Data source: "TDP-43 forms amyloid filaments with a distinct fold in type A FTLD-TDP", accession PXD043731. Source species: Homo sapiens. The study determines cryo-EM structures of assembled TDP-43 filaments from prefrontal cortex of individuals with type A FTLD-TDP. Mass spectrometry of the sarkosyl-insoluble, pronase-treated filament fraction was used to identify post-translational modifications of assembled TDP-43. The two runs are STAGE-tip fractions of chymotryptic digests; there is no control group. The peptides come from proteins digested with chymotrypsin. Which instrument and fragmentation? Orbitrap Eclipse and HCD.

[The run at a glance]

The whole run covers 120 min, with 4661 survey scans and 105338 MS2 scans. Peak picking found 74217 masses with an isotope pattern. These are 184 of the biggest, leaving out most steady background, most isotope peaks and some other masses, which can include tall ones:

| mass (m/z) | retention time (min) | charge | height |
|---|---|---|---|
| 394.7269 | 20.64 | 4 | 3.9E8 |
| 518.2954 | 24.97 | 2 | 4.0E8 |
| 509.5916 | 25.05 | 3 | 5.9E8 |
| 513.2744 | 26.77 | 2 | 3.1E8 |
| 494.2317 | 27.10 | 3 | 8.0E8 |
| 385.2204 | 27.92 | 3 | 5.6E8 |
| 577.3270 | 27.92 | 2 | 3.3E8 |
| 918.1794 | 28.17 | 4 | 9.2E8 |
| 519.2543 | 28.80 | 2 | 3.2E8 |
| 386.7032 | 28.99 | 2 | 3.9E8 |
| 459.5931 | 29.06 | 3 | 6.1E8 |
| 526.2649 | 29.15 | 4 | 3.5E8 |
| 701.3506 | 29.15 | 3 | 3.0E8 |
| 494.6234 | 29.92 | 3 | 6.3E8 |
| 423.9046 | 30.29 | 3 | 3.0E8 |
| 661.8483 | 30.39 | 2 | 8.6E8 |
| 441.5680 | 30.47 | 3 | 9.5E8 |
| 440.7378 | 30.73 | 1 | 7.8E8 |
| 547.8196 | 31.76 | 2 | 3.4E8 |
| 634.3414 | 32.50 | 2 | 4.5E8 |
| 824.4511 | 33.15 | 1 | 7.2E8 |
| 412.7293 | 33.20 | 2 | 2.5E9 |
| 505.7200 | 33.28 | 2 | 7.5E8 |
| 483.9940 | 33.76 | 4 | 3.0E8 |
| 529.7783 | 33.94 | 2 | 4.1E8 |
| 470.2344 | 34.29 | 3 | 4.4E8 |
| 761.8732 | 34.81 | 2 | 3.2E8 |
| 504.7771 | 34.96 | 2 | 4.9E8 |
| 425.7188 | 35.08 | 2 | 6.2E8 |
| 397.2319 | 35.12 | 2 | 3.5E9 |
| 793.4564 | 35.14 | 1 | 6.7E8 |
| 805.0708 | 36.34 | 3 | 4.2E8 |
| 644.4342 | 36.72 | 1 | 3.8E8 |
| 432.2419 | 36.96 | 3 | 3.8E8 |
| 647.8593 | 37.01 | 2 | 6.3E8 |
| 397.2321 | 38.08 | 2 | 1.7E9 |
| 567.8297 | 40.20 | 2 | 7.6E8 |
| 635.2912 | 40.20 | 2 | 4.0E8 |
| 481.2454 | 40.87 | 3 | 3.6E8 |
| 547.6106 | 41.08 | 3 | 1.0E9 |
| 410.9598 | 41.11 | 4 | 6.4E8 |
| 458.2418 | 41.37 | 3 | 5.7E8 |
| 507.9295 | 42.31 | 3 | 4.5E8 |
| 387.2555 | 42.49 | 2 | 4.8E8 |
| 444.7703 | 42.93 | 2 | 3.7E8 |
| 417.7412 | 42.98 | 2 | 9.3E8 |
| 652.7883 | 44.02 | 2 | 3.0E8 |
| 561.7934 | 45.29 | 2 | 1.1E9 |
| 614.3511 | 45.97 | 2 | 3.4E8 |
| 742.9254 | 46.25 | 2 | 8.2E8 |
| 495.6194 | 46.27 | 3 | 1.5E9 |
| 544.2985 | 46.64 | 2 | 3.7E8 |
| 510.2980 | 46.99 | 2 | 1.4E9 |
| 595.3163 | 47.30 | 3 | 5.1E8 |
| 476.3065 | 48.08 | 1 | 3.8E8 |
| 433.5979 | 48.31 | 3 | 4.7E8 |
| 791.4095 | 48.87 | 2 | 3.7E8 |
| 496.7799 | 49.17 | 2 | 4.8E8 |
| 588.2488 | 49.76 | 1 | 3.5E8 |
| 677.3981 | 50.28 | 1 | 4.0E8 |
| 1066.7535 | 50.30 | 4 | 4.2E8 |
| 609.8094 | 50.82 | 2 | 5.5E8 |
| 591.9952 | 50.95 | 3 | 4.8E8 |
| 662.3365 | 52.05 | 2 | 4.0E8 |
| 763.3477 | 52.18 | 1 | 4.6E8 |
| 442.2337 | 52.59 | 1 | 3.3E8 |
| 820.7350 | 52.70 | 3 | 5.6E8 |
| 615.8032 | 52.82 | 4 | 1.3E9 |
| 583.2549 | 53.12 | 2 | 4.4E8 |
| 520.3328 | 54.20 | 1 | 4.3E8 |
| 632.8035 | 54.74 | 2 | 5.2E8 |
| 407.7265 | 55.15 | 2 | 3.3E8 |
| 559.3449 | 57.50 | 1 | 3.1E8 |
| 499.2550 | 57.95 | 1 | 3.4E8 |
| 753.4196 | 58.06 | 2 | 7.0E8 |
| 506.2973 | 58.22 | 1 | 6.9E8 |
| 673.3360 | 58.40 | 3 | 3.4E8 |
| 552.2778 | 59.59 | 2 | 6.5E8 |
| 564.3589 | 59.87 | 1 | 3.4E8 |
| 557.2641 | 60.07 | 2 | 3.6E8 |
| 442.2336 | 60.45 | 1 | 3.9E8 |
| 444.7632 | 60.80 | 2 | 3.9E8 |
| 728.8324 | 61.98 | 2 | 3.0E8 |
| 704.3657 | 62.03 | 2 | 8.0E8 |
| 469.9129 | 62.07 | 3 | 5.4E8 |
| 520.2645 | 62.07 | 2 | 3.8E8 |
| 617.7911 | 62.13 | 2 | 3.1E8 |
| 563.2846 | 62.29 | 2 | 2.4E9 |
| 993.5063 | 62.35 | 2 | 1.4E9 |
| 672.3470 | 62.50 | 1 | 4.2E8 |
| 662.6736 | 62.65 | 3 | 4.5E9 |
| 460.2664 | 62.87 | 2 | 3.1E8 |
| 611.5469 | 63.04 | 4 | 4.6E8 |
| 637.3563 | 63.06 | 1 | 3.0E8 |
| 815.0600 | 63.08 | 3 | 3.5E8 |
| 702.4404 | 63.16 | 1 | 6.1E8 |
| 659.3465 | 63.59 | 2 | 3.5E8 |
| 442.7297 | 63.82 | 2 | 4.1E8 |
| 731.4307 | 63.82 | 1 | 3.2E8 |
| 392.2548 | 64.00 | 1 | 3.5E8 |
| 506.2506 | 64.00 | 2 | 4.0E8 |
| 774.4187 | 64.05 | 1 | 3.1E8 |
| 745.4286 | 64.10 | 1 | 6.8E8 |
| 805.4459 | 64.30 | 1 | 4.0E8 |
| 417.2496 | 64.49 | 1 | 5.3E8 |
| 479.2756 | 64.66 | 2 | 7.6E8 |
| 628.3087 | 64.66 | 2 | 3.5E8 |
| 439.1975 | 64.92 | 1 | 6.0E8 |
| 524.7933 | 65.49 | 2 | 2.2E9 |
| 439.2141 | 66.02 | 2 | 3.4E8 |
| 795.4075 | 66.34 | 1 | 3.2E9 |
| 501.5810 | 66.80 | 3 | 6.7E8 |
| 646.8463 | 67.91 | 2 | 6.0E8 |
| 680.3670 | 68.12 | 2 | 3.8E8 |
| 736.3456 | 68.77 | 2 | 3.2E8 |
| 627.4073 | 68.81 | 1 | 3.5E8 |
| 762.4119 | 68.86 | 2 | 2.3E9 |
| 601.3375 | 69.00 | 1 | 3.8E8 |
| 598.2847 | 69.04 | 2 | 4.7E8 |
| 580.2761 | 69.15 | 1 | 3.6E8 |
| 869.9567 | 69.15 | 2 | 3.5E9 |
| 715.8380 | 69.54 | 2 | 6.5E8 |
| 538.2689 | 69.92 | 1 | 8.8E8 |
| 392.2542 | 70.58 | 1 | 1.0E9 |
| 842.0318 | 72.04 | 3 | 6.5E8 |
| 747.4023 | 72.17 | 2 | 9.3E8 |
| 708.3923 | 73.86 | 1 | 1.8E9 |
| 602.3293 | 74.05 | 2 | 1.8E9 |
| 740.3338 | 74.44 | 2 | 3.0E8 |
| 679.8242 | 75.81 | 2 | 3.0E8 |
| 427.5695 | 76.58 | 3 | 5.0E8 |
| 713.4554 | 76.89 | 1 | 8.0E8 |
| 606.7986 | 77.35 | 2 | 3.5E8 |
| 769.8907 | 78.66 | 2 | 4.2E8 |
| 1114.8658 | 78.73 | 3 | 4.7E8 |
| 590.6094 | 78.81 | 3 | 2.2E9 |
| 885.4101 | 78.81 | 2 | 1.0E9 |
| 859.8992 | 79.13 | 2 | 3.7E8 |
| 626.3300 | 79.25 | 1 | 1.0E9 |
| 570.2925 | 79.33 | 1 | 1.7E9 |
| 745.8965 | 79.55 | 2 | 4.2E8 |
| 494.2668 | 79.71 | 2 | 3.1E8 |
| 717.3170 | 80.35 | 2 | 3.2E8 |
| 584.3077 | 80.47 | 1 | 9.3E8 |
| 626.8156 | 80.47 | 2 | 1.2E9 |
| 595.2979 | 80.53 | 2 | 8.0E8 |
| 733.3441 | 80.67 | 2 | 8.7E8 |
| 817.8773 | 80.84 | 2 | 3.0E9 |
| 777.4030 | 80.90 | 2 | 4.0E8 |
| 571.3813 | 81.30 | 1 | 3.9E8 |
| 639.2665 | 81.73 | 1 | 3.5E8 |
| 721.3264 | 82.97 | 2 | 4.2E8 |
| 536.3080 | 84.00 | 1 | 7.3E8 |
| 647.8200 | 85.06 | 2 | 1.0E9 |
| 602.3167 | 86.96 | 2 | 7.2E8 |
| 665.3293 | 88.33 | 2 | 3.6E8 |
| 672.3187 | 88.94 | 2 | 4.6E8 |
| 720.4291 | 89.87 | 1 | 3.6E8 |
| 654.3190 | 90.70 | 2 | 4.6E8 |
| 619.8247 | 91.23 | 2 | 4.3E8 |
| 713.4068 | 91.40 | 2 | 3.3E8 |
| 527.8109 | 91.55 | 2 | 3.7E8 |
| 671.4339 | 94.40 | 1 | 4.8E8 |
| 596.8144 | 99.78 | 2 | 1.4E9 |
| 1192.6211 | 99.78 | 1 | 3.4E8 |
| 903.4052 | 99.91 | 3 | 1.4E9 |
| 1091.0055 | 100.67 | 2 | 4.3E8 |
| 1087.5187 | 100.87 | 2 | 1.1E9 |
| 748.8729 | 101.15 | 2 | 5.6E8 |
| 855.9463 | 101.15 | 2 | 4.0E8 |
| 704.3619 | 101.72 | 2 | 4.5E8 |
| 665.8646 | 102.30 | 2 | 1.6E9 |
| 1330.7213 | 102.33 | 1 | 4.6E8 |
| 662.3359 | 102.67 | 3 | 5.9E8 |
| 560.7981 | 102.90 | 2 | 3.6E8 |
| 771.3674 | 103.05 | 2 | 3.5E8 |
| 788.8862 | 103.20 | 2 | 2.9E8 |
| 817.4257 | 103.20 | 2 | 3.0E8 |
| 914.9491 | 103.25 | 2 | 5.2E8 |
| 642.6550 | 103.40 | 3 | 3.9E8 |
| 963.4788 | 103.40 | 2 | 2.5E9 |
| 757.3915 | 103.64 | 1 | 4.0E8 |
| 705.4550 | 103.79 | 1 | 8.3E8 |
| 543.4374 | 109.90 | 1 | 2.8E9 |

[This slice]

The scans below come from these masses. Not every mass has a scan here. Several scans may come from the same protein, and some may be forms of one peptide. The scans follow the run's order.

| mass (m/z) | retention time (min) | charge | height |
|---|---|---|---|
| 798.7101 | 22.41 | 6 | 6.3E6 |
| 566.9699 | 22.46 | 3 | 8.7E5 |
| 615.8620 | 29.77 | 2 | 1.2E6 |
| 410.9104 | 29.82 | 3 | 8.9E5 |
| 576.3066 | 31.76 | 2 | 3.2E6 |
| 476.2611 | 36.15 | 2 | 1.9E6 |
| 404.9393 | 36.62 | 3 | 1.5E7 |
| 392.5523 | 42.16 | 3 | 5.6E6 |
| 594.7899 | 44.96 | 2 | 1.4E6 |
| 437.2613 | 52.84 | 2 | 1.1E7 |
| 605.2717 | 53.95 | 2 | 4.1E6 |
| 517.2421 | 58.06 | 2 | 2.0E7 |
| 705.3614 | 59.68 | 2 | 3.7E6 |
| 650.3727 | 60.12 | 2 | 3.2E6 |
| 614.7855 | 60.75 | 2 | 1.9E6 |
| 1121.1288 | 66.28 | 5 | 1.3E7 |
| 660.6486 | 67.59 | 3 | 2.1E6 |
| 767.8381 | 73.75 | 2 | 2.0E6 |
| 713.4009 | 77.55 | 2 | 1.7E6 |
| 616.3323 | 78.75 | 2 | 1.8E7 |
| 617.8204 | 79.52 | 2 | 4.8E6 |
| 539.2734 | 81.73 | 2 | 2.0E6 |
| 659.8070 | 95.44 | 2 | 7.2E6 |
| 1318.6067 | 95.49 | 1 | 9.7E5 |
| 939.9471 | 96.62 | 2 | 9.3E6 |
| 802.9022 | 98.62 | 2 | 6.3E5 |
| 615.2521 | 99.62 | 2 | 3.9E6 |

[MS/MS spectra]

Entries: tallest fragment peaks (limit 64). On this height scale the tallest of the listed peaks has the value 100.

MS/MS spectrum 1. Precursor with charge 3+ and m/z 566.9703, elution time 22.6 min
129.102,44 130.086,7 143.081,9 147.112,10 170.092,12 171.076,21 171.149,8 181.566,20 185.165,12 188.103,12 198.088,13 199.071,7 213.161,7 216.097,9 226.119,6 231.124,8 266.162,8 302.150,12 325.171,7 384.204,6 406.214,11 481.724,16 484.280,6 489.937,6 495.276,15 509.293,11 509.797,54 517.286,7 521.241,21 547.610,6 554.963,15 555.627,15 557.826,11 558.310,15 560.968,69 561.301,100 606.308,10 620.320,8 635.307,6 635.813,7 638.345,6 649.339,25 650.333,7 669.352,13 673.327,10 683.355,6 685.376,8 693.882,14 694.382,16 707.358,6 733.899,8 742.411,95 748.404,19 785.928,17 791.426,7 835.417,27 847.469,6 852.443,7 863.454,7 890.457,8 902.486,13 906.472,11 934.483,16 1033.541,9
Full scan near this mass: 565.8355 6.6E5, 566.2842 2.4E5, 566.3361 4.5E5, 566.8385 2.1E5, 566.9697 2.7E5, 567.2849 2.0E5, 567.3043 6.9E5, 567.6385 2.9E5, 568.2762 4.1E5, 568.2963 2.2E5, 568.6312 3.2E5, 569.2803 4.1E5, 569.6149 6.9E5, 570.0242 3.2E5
Proposed sequence: QSPPRASQVVKDC(+57.02)VK, very strong
Interpreted peaks: 147.112 y1; 406.214 y3; 521.241 y4; 649.339 y5; 325.171 y5(2+); 748.404 y6; 847.469 y7; 693.882 y12(2+); 742.411 y13(2+); 495.276 y13(3+); 785.928 y14(2+); 216.097 b2; 852.443 b8; 129.102 y1-H2O; 130.086 y1-NH3; 685.376 y12-NH3(2+); 733.899 y13-NH3(2+); 198.088 b2-H2O; 199.071 b2-NH3; 620.320 b6-NH3; 707.358 b7-NH3; 835.417 b8-NH3; 934.483 b9-NH3; 1033.541 b10-NH3; 638.345 b12-H2O(2+); 188.103 a2; 560.968 prec-H2O(3+); 561.301 prec-NH3(3+); 694.382 y12(2+) 13C

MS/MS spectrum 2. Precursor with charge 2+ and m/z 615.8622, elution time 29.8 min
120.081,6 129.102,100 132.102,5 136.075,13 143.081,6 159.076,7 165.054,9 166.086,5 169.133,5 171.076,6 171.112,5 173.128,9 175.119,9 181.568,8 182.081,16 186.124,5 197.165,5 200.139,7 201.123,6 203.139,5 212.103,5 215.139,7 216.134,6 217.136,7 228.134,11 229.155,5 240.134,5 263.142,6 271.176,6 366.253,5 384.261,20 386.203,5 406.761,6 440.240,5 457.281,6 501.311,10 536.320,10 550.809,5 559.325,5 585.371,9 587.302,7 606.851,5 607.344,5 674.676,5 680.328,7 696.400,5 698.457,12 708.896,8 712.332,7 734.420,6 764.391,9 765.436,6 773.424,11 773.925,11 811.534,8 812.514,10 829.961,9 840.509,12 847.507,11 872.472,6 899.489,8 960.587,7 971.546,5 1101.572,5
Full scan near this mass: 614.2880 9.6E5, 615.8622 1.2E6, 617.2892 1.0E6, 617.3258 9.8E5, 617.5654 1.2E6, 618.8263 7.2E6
Proposed sequence: VQSRKAGITSAL, strong
Interpreted peaks: 132.102 y1; 203.139 y2; 228.134 b2; 840.509 b8; 200.139 a2; 812.514 a8; 606.851 prec-H2O(2+); 607.344 prec-NH3(2+)

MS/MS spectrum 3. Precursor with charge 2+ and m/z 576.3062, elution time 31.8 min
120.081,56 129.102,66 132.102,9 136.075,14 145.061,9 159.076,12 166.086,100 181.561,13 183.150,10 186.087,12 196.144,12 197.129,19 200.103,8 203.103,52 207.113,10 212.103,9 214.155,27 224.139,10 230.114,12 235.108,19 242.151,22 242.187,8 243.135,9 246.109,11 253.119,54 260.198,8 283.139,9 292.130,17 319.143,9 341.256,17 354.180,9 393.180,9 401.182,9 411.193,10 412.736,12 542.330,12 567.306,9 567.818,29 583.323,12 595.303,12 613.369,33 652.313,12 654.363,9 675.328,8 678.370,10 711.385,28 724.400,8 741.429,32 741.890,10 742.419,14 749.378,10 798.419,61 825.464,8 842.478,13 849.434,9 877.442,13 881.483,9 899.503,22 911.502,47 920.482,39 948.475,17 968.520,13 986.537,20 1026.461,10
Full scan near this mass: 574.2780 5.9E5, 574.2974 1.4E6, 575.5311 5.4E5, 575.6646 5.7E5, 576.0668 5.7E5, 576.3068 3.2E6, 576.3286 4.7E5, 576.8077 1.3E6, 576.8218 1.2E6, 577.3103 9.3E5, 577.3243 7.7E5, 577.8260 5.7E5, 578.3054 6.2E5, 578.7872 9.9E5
Proposed sequence: KIVNSAQTGSF, very strong
Interpreted peaks: 166.086 y1; 253.119 y2; 411.193 y4; 242.187 b2; 341.256 b3; 542.330 b5; 613.369 b6; 741.429 b7; 842.478 b8; 899.503 b9; 986.537 b10; 235.108 y2-H2O; 292.130 y3-H2O; 393.180 y4-H2O; 724.400 b7-NH3; 412.736 b8-H2O(2+); 881.483 b9-H2O; 968.520 b10-H2O; 567.306 prec-H2O(2+); 246.109 int. TGS; 401.182 int. NSAQ; 120.081 immonium F

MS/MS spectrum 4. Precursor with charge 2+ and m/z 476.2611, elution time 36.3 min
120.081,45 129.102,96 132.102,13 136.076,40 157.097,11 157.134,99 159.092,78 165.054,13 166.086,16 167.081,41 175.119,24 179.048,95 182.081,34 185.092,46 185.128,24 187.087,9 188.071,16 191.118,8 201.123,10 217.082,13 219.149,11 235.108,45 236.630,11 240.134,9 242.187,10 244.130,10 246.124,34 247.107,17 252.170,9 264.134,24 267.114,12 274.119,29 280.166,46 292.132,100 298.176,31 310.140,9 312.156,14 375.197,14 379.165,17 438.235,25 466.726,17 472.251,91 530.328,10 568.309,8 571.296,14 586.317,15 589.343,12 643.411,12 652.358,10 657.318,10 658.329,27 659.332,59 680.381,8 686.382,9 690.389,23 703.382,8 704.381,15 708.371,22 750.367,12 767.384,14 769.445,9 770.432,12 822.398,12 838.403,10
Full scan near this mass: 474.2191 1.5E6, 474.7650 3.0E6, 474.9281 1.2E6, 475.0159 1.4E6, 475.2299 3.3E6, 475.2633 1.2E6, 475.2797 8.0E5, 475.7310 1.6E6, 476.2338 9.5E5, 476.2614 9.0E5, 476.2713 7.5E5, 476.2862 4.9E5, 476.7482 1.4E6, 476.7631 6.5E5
Proposed sequence: ALDTIKQY, very strong
Interpreted peaks: 182.081 y1; 310.140 y2; 438.235 y3; 652.358 y5; 767.384 y6; 185.128 b2; 770.432 b7; 750.367 y6-NH3; 375.197 y6-H2O(2+); 157.134 a2; 136.076 immonium Y

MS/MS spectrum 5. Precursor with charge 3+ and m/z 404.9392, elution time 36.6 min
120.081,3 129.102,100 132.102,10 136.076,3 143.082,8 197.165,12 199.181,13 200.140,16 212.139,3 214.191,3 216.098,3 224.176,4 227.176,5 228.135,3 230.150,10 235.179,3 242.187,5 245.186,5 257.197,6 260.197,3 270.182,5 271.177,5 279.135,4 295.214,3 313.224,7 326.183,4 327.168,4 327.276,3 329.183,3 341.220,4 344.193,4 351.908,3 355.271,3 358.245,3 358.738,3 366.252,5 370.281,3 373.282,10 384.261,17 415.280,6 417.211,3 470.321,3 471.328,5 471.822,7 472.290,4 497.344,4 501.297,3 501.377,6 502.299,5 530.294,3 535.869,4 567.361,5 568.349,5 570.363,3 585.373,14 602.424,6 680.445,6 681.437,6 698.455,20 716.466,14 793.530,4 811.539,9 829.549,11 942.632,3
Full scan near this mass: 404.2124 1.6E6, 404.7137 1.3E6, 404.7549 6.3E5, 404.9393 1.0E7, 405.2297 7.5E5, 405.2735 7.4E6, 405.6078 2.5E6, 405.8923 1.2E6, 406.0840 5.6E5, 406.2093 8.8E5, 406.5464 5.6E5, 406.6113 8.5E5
Proposed sequence: KKLLNDKKIL, moderate; KNTLLAAKKII, very weak
Another sequence also explains some of the peaks.
Interpreted peaks, assuming the first: 132.102 y1; 245.186 y2; 373.282 y3; 501.377 y4; 257.197 b2; 129.102 b2(2+); 370.281 b3; 242.187 b4(2+); 227.176 y2-H2O; 355.271 y3-H2O; 341.220 int. LLN
Further peaks fit a co-eluting peptide: KIAAIKKQLLS [z=3] - 313.224 b3; 384.261 b4; 497.344 b5; 716.466 y6; 829.549 y7

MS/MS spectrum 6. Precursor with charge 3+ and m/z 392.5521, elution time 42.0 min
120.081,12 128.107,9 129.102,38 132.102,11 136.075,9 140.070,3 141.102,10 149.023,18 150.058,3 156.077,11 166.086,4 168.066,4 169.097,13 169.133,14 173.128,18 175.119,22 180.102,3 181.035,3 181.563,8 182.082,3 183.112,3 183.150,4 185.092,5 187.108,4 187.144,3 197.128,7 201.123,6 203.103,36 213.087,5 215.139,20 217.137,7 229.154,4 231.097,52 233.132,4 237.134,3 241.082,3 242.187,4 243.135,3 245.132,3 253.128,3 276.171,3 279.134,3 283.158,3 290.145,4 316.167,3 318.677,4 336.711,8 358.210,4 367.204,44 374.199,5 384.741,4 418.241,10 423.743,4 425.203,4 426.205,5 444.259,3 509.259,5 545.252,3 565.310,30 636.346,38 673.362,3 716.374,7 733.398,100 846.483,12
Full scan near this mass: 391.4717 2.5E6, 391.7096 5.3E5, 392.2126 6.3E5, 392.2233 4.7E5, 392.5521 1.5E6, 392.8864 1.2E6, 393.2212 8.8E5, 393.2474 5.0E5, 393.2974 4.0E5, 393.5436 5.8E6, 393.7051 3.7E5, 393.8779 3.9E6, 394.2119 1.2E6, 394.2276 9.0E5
Proposed sequence: VTELPAFKDR, very strong
Interpreted peaks: 175.119 y1; 290.145 y2; 418.241 y3; 565.310 y4; 283.158 y4(2+); 636.346 y5; 318.677 y5(2+); 733.398 y6; 367.204 y6(2+); 846.483 y7; 423.743 y7(2+); 201.123 b2; 716.374 y6-NH3; 183.112 b2-H2O; 173.128 a2; 141.102 int. PA-CO; 169.097 int. PA; 203.103 int. TE-CO; 213.087 int. TE-H2O; 215.139 int. EL-CO; 231.097 int. TE; 243.135 int. EL; 276.171 int. FK; 316.167 int. PAF; 444.259 int. PAFK; 120.081 immonium F

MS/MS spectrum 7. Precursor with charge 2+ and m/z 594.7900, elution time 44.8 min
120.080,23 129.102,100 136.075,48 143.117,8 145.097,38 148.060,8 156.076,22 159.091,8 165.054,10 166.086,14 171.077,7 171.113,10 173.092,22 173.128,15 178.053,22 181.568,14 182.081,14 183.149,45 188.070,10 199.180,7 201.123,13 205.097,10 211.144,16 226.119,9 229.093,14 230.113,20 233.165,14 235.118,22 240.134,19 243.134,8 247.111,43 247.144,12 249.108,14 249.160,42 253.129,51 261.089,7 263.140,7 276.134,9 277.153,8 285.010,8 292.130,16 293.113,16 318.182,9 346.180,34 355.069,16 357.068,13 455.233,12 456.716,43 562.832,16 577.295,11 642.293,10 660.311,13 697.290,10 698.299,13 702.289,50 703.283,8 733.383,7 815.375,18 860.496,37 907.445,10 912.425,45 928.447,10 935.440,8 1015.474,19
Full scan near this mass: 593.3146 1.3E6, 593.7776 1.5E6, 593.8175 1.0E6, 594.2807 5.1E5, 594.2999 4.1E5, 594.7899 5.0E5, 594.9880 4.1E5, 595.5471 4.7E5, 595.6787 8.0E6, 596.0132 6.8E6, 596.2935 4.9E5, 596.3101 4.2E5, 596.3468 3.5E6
Proposed sequence: IYPISC(+57.02)TTPH, very strong
Interpreted peaks: 156.076 y1; 253.129 y2; 455.233 y4; 702.289 y6; 815.375 y7; 912.425 y8; 456.716 y8(2+); 277.153 b2; 235.118 y2-H2O; 1015.474 b9-H2O; 249.160 a2; 136.075 immonium Y

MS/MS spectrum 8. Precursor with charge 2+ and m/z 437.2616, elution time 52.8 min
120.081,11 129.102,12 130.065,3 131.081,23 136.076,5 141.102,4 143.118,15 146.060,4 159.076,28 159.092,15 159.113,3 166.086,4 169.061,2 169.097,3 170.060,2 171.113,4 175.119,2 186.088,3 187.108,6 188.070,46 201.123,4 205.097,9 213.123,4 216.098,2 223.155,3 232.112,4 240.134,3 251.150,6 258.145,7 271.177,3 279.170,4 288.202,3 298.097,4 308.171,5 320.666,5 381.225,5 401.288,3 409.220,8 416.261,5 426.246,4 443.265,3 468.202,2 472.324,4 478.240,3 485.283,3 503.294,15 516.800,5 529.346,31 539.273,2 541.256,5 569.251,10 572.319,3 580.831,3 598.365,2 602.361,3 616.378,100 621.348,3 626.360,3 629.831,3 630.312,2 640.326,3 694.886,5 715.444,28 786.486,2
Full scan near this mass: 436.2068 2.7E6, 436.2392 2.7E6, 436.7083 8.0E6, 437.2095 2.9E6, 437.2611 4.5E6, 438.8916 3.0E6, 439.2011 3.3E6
Proposed sequence: SAVSGAIRL, very strong
Interpreted peaks: 288.202 y2; 401.288 y3; 472.324 y4; 529.346 y5; 616.378 y6; 715.444 y7; 786.486 y8; 159.076 b2; 258.145 b3; 271.177 y2-NH3; 598.365 y6-H2O; 240.134 b3-H2O; 131.081 a2; 143.118 int. AV-CO; 159.113 int. VS-CO; 169.097 int. VS-H2O; 171.113 int. AV; 187.108 int. VS; 216.098 int. SGA

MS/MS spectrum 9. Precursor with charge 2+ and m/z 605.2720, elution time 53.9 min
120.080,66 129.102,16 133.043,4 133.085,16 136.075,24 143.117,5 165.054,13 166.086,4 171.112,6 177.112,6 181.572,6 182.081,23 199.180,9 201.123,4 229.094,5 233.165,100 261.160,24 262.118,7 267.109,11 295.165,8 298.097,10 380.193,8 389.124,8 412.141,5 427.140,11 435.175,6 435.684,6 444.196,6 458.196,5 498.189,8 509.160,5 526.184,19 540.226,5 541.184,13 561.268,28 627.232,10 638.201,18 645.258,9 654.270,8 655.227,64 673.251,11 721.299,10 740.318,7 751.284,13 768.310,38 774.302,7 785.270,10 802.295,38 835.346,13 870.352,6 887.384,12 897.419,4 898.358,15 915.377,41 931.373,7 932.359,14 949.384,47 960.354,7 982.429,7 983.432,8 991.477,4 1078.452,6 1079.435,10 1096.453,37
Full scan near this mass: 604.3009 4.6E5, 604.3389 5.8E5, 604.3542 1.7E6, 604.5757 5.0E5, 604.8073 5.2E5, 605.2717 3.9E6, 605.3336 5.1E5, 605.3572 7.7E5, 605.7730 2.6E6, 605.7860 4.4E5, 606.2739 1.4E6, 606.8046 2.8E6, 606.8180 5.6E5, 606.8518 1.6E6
Proposed sequence: IFNNC(+57.02)HELY, very strong
Interpreted peaks: 182.081 y1; 295.165 y2; 561.268 y4; 721.299 y5; 835.346 y6; 949.384 y7; 1096.453 y8; 261.160 b2; 915.377 b7; 458.196 b7(2+); 931.373 y7-H2O; 932.359 y7-NH3; 1078.452 y8-H2O; 1079.435 y8-NH3; 898.358 b7-NH3; 233.165 a2; 887.384 a7; 229.094 int. NN; 262.118 int. FN; 267.109 int. HE; 298.097 int. C(+57.02)H; 380.193 int. HEL; 389.124 int. NNC(+57.02); 412.141 int. NC(+57.02)H; 427.140 int. C(+57.02)HE; 526.184 int. NNC(+57.02)H; 540.226 int. C(+57.02)HEL; 541.184 int. NC(+57.02)HE; 120.080 immonium F; 133.043 immonium C(cam); 136.075 immonium Y

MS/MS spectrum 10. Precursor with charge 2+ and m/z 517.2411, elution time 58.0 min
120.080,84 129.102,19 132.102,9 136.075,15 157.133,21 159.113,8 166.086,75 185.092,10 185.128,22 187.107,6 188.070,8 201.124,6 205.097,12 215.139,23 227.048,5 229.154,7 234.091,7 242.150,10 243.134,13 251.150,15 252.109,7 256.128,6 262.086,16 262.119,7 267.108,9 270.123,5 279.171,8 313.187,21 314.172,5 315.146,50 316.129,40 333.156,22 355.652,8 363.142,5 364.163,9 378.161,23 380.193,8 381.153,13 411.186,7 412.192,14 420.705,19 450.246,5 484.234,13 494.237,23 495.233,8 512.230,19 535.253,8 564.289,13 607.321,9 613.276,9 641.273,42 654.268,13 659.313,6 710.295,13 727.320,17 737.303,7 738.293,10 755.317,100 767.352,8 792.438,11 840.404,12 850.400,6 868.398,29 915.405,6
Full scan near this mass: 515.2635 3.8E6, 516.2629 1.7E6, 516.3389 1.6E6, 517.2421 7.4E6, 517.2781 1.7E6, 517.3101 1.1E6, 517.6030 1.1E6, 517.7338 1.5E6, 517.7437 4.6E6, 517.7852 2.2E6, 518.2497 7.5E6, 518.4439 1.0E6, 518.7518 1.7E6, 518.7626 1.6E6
Proposed sequence: TC(+57.02)LHENLF, very strong
Interpreted peaks: 166.086 y1; 279.171 y2; 659.313 y5; 262.086 b2; 512.230 b4; 641.273 b5; 755.317 b6; 378.161 b6(2+); 868.398 b7; 915.405 y7-NH3; 737.303 b6-H2O; 738.293 b6-NH3; 234.091 a2; 484.234 a4; 613.276 a5; 727.320 a6; 840.404 a7; 251.150 int. LH; 267.108 int. HE; 363.142 int. HEN-H2O; 380.193 int. LHE; 381.153 int. HEN; 494.237 int. LHEN; 120.080 immonium F

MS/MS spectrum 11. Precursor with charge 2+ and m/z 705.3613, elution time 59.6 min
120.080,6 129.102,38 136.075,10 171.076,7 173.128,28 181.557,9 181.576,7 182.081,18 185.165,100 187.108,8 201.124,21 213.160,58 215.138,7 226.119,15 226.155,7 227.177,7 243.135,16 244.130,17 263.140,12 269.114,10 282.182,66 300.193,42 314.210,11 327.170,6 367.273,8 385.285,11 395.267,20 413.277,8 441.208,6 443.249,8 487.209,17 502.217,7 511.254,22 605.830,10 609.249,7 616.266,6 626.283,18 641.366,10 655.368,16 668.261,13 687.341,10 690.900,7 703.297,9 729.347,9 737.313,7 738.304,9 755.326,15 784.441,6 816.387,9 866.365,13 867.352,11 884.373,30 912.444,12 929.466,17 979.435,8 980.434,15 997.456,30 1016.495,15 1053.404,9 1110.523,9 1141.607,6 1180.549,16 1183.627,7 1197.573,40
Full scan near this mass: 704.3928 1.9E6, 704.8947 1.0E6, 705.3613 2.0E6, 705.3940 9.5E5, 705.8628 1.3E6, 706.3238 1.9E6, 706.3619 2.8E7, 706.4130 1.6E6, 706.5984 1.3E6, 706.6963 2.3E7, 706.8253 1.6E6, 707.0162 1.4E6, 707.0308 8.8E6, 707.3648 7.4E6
Proposed sequence: IVSIIEEDKNSY, very strong
Interpreted peaks: 182.081 y1; 269.114 y2; 511.254 y4; 626.283 y5; 755.326 y6; 884.373 y7; 997.456 y8; 1110.523 y9; 1197.573 y10; 213.160 b2; 300.193 b3; 413.277 b4; 784.441 b7; 1141.607 b10; 609.249 y5-NH3; 737.313 y6-H2O; 738.304 y6-NH3; 866.365 y7-H2O; 867.352 y7-NH3; 979.435 y8-H2O; 980.434 y8-NH3; 1180.549 y10-NH3; 282.182 b3-H2O; 395.267 b4-H2O; 605.830 b11-H2O(2+); 185.165 a2; 385.285 a4; 173.128 int. SI-CO; 187.108 int. VS; 201.124 int. SI; 215.138 int. IE-CO; 227.177 int. II; 243.135 int. IE; 244.130 int. DK; 314.210 int. SII; 443.249 int. SIIE; 487.209 int. IEED; 502.217 int. EEDK; 136.075 immonium Y

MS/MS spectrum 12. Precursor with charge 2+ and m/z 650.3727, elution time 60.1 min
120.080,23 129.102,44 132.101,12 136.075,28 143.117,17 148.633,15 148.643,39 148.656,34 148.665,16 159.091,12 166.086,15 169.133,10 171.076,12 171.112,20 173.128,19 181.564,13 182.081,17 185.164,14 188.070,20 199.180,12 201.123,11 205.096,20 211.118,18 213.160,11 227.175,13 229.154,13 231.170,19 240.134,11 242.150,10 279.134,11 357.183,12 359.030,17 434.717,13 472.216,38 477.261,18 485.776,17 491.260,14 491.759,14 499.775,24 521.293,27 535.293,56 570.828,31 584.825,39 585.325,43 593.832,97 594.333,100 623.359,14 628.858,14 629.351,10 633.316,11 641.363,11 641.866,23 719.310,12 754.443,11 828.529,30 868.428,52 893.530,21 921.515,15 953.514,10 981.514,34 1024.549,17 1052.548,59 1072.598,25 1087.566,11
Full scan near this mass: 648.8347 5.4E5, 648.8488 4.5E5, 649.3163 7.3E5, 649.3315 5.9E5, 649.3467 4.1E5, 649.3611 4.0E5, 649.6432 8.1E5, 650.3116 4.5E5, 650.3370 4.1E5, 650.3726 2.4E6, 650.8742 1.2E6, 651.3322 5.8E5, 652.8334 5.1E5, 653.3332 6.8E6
Proposed sequence: AREDRTVGLAVL, very strong
Interpreted peaks: 132.101 y1; 231.170 y2; 828.529 y8; 1072.598 y10; 357.183 b3; 472.216 b4; 499.775 b9(2+); 535.293 b10(2+); 584.825 b11(2+); 213.160 y2-H2O; 211.118 b2-NH3; 868.428 b8-NH3; 434.717 b8-NH3(2+); 981.514 b9-NH3; 491.260 b9-NH3(2+); 1052.548 b10-NH3; 641.363 prec-H2O(2+); 641.866 prec-NH3(2+); 242.150 int. GLA; 491.759 b9-NH3(2+) 13C; 585.325 b11(2+) 13C

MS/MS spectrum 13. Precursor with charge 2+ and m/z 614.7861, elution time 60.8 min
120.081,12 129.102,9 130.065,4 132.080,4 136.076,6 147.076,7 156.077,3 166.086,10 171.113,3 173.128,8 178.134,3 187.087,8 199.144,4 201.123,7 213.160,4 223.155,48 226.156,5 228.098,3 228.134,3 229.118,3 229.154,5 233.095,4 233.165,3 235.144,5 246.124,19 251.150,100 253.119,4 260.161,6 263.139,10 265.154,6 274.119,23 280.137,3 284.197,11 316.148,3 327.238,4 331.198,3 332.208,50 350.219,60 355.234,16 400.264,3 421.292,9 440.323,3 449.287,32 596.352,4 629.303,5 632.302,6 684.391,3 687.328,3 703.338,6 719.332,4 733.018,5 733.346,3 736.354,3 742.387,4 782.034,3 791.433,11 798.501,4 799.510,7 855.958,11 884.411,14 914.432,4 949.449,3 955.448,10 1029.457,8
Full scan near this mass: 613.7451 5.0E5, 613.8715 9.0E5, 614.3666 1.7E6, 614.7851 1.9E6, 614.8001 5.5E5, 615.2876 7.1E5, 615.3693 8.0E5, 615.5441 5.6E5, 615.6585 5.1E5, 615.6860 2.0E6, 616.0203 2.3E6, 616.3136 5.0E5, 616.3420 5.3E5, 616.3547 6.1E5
Proposed sequence: SWAPKYNESF, very weak
Interpreted peaks: 166.086 y1; 253.119 y2; 884.411 y7; 955.448 y8; 274.119 b2; 246.124 a2; 120.081 immonium F; 136.076 immonium Y

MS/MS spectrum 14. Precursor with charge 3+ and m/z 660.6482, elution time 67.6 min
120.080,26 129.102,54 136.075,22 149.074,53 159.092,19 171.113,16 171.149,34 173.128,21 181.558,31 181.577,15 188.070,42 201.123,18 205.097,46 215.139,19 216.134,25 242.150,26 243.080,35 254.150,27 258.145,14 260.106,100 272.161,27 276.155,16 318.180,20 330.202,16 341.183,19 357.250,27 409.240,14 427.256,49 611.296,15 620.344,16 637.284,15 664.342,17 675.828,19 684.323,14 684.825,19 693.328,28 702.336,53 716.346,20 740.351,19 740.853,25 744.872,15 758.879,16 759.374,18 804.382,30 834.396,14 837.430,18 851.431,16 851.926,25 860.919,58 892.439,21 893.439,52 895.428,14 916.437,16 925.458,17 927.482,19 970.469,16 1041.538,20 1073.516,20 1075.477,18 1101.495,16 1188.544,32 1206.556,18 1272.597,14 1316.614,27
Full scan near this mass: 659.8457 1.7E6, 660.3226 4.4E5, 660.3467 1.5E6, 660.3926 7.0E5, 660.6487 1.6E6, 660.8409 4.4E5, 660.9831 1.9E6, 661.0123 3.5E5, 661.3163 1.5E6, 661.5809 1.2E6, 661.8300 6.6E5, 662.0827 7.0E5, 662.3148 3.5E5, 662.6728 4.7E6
Proposed sequence: MQLQEARGEGEMSKSLW, strong
Interpreted peaks: 205.097 y1; 318.180 y2; 620.344 y5; 675.828 y12(2+); 740.351 y13(2+); 804.382 y14(2+); 860.919 y15(2+); 260.106 b2; 851.926 y15-H2O(2+); 916.437 y16-NH3(2+); 243.080 b2-NH3; 159.092 immonium W; 740.853 y13(2+) 13C

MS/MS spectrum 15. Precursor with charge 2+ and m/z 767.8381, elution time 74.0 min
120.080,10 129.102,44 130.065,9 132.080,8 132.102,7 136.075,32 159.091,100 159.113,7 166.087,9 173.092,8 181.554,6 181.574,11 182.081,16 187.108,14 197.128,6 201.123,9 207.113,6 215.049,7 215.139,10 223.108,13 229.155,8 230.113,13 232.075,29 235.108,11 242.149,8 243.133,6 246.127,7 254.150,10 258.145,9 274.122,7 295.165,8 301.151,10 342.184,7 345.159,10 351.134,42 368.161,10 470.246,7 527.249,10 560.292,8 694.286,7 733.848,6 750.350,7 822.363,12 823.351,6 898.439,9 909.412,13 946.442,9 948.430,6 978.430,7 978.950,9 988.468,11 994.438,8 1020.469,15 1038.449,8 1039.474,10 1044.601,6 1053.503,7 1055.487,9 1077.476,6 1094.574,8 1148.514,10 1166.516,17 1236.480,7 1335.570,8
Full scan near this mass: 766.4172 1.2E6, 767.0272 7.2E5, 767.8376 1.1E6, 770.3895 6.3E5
Proposed sequence: AC(+57.02)IKSFSDEQWY as its M+1 isotope, very strong
Interpreted peaks: 182.081 y1; 368.161 y2; 232.075 b2; 345.159 b3; 909.412 b8; 1038.449 b9; 1166.516 b10; 1148.514 b10-H2O; 1335.570 b11-NH3; 120.080 immonium F; 136.075 immonium Y; 159.091 immonium W

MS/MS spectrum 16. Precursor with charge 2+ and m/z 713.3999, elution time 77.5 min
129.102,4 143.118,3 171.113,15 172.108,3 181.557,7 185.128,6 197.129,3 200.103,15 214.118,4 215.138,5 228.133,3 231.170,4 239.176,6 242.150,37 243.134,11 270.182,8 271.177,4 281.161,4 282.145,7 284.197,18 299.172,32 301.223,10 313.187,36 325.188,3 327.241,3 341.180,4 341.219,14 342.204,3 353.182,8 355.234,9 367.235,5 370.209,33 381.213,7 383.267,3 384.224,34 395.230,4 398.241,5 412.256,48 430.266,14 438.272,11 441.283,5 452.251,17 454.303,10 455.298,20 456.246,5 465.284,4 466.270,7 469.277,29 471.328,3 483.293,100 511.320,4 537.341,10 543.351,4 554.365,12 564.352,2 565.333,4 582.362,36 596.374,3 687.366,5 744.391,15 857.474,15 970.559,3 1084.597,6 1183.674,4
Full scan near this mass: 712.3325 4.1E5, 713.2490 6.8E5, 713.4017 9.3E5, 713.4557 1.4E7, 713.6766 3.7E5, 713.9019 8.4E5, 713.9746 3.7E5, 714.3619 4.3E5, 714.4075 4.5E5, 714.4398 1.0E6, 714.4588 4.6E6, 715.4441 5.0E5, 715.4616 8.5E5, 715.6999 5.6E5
Proposed sequence: IEVNIIGPQLSDK, strong
Interpreted peaks: 687.366 y6; 744.391 y7; 857.474 y8; 970.559 y9; 1084.597 y10; 1183.674 y11; 243.134 b2; 342.204 b3; 456.246 b4; 129.102 y1-H2O; 215.138 a2

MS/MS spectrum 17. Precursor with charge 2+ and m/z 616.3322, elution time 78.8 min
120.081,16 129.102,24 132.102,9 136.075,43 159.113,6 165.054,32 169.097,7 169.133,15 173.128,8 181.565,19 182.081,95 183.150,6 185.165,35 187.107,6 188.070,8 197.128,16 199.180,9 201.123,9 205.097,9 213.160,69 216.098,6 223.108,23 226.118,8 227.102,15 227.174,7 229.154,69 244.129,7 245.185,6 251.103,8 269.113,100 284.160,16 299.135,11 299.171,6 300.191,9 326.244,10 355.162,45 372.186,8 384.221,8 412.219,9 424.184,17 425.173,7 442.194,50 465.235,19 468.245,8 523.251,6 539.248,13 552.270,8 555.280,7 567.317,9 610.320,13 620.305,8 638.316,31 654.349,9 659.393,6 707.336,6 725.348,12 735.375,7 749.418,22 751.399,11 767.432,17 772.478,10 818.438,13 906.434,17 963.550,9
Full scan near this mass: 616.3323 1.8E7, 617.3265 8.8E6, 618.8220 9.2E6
Proposed sequence: VLLPEQSPVSY, very strong
Interpreted peaks: 182.081 y1; 269.113 y2; 465.235 y4; 552.270 y5; 213.160 b2; 326.244 b3; 767.432 b7; 963.550 b9; 251.103 y2-H2O; 749.418 b7-H2O; 185.165 a2; 284.160 int. SPV; 355.162 int. PEQ; 412.219 int. QSPV; 442.194 int. PEQS; 468.245 int. LPEQ; 539.248 int. PEQSP; 638.316 int. PEQSPV; 136.075 immonium Y

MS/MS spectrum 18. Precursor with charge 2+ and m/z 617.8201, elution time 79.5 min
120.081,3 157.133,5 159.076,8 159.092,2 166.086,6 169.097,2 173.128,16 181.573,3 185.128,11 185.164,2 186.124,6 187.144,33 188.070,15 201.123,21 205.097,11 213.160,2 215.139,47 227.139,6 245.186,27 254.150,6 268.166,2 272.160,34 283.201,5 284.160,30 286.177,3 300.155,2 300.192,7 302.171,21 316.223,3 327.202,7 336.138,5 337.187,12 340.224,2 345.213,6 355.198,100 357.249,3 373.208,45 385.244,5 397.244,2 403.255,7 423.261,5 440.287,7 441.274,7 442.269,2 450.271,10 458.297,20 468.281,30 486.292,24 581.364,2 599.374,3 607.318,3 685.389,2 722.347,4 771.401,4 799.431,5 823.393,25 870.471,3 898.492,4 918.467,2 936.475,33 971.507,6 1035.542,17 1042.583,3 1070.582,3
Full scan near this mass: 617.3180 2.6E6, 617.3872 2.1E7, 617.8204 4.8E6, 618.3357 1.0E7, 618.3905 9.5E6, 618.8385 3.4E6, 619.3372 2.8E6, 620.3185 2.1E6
Proposed sequence: NVGKISAEVMW as its M+1 isotope, very weak
Interpreted peaks: 205.097 y1; 336.138 y2; 799.431 b8; 898.492 b9; 186.124 a2; 159.092 immonium W

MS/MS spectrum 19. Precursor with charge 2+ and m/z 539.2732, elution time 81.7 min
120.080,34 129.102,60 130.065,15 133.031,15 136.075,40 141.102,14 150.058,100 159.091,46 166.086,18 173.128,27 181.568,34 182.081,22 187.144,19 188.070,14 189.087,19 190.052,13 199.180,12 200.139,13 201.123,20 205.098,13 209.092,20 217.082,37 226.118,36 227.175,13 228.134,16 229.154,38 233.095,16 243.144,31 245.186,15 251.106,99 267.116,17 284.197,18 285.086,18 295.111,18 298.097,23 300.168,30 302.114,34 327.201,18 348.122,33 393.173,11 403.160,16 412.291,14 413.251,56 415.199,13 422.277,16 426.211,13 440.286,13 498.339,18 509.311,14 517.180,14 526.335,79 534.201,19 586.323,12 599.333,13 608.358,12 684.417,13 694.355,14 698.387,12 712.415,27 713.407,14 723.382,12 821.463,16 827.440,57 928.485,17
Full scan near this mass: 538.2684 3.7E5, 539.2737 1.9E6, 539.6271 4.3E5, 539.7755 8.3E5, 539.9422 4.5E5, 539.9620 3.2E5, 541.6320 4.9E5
Proposed sequence: NKGLIWDTM, very strong
Interpreted peaks: 150.058 y1; 251.106 y2; 243.144 b2; 300.168 b3; 413.251 b4; 526.335 b5; 712.415 b6; 827.440 b7; 928.485 b8; 233.095 y2-H2O; 348.122 y3-H2O; 534.201 y4-H2O; 226.118 b2-NH3; 509.311 b5-NH3; 498.339 a5; 684.417 a6; 189.087 int. DT-CO; 199.180 int. LI-CO; 217.082 int. DT; 227.175 int. LI; 284.197 int. GLI; 302.114 int. WD; 403.160 int. WDT; 412.291 int. KGLI; 415.199 int. IWD; 159.091 immonium W

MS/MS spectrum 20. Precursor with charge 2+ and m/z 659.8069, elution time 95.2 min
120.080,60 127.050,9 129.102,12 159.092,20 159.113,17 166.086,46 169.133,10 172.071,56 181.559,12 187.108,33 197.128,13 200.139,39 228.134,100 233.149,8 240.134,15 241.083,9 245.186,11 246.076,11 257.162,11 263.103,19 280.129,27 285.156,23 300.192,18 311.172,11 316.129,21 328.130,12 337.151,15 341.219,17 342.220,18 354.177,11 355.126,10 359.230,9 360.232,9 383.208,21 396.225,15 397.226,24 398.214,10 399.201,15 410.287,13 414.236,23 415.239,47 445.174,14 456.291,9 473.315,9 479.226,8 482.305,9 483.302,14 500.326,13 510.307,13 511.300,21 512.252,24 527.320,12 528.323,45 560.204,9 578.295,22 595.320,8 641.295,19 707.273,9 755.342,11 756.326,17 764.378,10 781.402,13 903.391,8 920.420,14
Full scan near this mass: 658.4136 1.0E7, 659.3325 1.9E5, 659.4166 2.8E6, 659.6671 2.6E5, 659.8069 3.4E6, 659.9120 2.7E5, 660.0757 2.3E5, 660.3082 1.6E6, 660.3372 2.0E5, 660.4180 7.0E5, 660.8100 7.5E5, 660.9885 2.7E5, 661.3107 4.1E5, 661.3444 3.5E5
Proposed sequence: GNLNPVWEENF, very strong
Interpreted peaks: 166.086 y1; 280.129 y2; 920.420 y7; 172.071 b2; 285.156 b3; 399.201 b4; 595.320 b6; 781.402 b7; 263.103 y2-NH3; 707.273 y5-NH3; 903.391 y7-NH3; 479.226 b5-NH3; 578.295 b6-NH3; 764.378 b7-NH3; 257.162 a3; 311.172 int. NPV; 383.208 int. PVW; 445.174 int. WEE; 512.252 int. PVWE; 641.295 int. PVWEE; 755.342 int. PVWEEN; 120.080 immonium F; 159.092 immonium W

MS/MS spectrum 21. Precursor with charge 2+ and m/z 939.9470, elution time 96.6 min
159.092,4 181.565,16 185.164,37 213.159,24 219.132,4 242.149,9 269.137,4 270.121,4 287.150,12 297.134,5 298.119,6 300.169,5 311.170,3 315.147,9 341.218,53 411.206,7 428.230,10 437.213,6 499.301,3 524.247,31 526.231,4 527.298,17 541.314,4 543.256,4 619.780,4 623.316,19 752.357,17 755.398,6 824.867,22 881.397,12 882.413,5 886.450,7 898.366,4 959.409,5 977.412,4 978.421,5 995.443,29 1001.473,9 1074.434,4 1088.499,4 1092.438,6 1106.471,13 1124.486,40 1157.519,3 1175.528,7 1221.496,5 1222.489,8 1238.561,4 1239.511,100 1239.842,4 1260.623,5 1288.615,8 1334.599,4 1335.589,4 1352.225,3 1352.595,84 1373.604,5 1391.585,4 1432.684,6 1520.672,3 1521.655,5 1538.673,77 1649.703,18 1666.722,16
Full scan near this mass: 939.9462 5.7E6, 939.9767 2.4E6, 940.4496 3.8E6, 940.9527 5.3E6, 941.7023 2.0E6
Proposed sequence: VIQWLDENEEVSRDF, very strong
Interpreted peaks: 437.213 y3; 524.247 y4; 623.316 y5; 752.357 y6; 881.397 y7; 995.443 y8; 1124.486 y9; 1239.511 y10; 1352.595 y11; 1538.673 y12; 1666.722 y13; 213.159 b2; 341.218 b3; 527.298 b4; 978.421 y8-NH3; 1106.471 y9-H2O; 1221.496 y10-H2O; 1222.489 y10-NH3; 1520.672 y12-H2O; 1521.655 y12-NH3; 1649.703 y13-NH3; 824.867 y13-H2O(2+); 1238.561 b10-H2O; 185.164 a2; 499.301 a4; 242.149 int. IQ; 287.150 int. QW-CO; 300.169 int. WL; 315.147 int. QW; 428.230 int. IQW; 541.314 int. IQWL; 543.256 int. QWLD; 159.092 immonium W

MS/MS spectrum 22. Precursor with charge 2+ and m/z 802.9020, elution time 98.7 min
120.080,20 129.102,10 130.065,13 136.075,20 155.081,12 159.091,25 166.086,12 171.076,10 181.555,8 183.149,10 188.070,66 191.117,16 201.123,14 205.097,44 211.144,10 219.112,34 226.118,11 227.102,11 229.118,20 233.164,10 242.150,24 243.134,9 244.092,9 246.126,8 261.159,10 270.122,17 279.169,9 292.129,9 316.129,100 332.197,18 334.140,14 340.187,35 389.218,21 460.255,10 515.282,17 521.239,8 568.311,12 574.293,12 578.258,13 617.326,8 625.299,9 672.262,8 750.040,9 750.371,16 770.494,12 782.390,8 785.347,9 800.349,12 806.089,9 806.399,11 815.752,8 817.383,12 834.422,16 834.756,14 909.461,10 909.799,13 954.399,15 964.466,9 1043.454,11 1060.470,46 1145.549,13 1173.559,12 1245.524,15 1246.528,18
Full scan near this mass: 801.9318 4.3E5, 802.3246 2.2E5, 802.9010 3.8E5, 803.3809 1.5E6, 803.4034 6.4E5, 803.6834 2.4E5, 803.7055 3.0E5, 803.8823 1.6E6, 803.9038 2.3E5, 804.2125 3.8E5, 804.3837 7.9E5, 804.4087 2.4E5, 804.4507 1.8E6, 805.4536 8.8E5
Proposed sequence: AFIQPEILDGPNQY, strong
Interpreted peaks: 521.239 y4; 578.258 y5; 1145.549 y10; 219.112 b2; 332.197 b3; 460.255 b4; 292.129 y2-H2O; 191.117 a2; 120.080 immonium F; 136.075 immonium Y

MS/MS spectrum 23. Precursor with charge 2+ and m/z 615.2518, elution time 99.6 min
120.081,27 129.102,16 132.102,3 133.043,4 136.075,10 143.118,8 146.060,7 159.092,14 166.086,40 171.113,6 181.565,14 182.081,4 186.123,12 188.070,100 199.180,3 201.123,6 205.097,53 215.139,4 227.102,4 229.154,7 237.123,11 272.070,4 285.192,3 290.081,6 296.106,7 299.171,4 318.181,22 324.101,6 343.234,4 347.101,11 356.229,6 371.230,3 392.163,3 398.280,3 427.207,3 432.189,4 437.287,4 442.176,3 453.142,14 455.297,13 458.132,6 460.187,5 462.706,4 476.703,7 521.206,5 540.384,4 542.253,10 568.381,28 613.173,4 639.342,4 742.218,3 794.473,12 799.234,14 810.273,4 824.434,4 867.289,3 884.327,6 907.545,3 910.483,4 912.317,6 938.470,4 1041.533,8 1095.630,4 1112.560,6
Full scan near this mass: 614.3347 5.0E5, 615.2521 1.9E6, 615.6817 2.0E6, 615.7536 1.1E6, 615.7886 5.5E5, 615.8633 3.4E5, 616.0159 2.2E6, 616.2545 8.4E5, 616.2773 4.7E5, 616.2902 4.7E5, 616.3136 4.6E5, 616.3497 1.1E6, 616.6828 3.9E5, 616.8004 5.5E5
Proposed sequence: C(+57.02)YEC(+57.02)EGLLW, very strong
Interpreted peaks: 205.097 y1; 318.181 y2; 324.101 b2; 453.142 b3; 613.173 b4; 742.218 b5; 799.234 b6; 912.317 b7; 133.043 a1; 296.106 a2; 884.327 a7; 347.101 int. C(+57.02)EG; 460.187 int. C(+57.02)EGL; 136.075 immonium Y; 159.092 immonium W

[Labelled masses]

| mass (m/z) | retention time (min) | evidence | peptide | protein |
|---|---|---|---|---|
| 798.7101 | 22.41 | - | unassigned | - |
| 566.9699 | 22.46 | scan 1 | QSPPRASQVVKDC(+57.02)VK | UNC13A (or a close relative) |
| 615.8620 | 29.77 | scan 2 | VQSRKAGITSAL | UNC13A |
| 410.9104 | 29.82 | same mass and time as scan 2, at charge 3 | VQSRKAGITSAL | UNC13A |
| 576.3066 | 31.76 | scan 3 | KIVNSAQTGSF | ATP5MG |
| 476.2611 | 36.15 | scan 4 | ALDTIKQY | UNC13A (or a close relative) |
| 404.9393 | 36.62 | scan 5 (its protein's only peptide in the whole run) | KKLLNDKKIL (uncertain) | KIF6, if the peptide is right (rests on one peptide) |
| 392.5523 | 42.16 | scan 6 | VTELPAFKDR | UNC13A |
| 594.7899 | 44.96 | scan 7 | IYPISC(+57.02)TTPH | UNC13A (or a close relative) |
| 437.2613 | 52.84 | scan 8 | SAVSGAIRL | UNC13A (or a close relative) |
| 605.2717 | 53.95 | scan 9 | IFNNC(+57.02)HELY | UNC13A |
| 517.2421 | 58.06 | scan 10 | TC(+57.02)LHENLF | UNC13A (or a close relative) |
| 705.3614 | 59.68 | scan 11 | IVSIIEEDKNSY | UNC13A (or a close relative) |
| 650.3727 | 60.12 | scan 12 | AREDRTVGLAVL | UNC13A |
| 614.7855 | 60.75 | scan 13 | SWAPKYNESF (only a guess) | UNC13A, if the peptide is right |
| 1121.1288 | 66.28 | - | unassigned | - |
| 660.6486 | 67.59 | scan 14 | MQLQEARGEGEMSKSLW | UNC13A |
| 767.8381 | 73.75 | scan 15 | AC(+57.02)IKSFSDEQWY as its M+1 isotope | USP47 |
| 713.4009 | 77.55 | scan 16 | IEVNIIGPQLSDK | UNC13A |
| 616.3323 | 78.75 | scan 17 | VLLPEQSPVSY | USP47 |
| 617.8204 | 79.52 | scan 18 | NVGKISAEVMW as its M+1 isotope (only a guess) | UNC13A, if the peptide is right |
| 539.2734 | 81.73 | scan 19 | NKGLIWDTM | UNC13A (or a close relative) |
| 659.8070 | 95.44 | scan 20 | GNLNPVWEENF | UNC13A |
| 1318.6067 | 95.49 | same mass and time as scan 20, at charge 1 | GNLNPVWEENF | UNC13A |
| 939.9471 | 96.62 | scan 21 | VIQWLDENEEVSRDF | UNC13A |
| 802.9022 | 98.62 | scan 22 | AFIQPEILDGPNQY | USP47 |
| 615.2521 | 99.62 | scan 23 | C(+57.02)YEC(+57.02)EGLLW | UNC13A (or a close relative) |

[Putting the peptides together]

- Scans 1, 2, 4, 6, 7, 8, 9, 10, 11, 12, 14, 16, 19, 20, 21 and 23: 16 peptides of Protein unc-13 homolog A (UNC13A, Q9UPW8). These scans cover residues 66-74, 460-476, 511-522, 545-554, 567-575, 717-727, 792-800, 820-827, 987-1001, 1011-1019, 1055-1066, 1128-1137, 1149-1163, 1465-1472, 1569-1581 and 1627-1638 of its 1703 residues. 8 of the peptides could also come from a close relative. Scans 13 and 18 may belong here too.
- Scans 15, 17 and 22: 3 peptides of Ubiquitin carboxyl-terminal hydrolase 47 (USP47, Q96K76). These scans cover residues 349-362, 506-517 and 826-836 of its 1375 residues.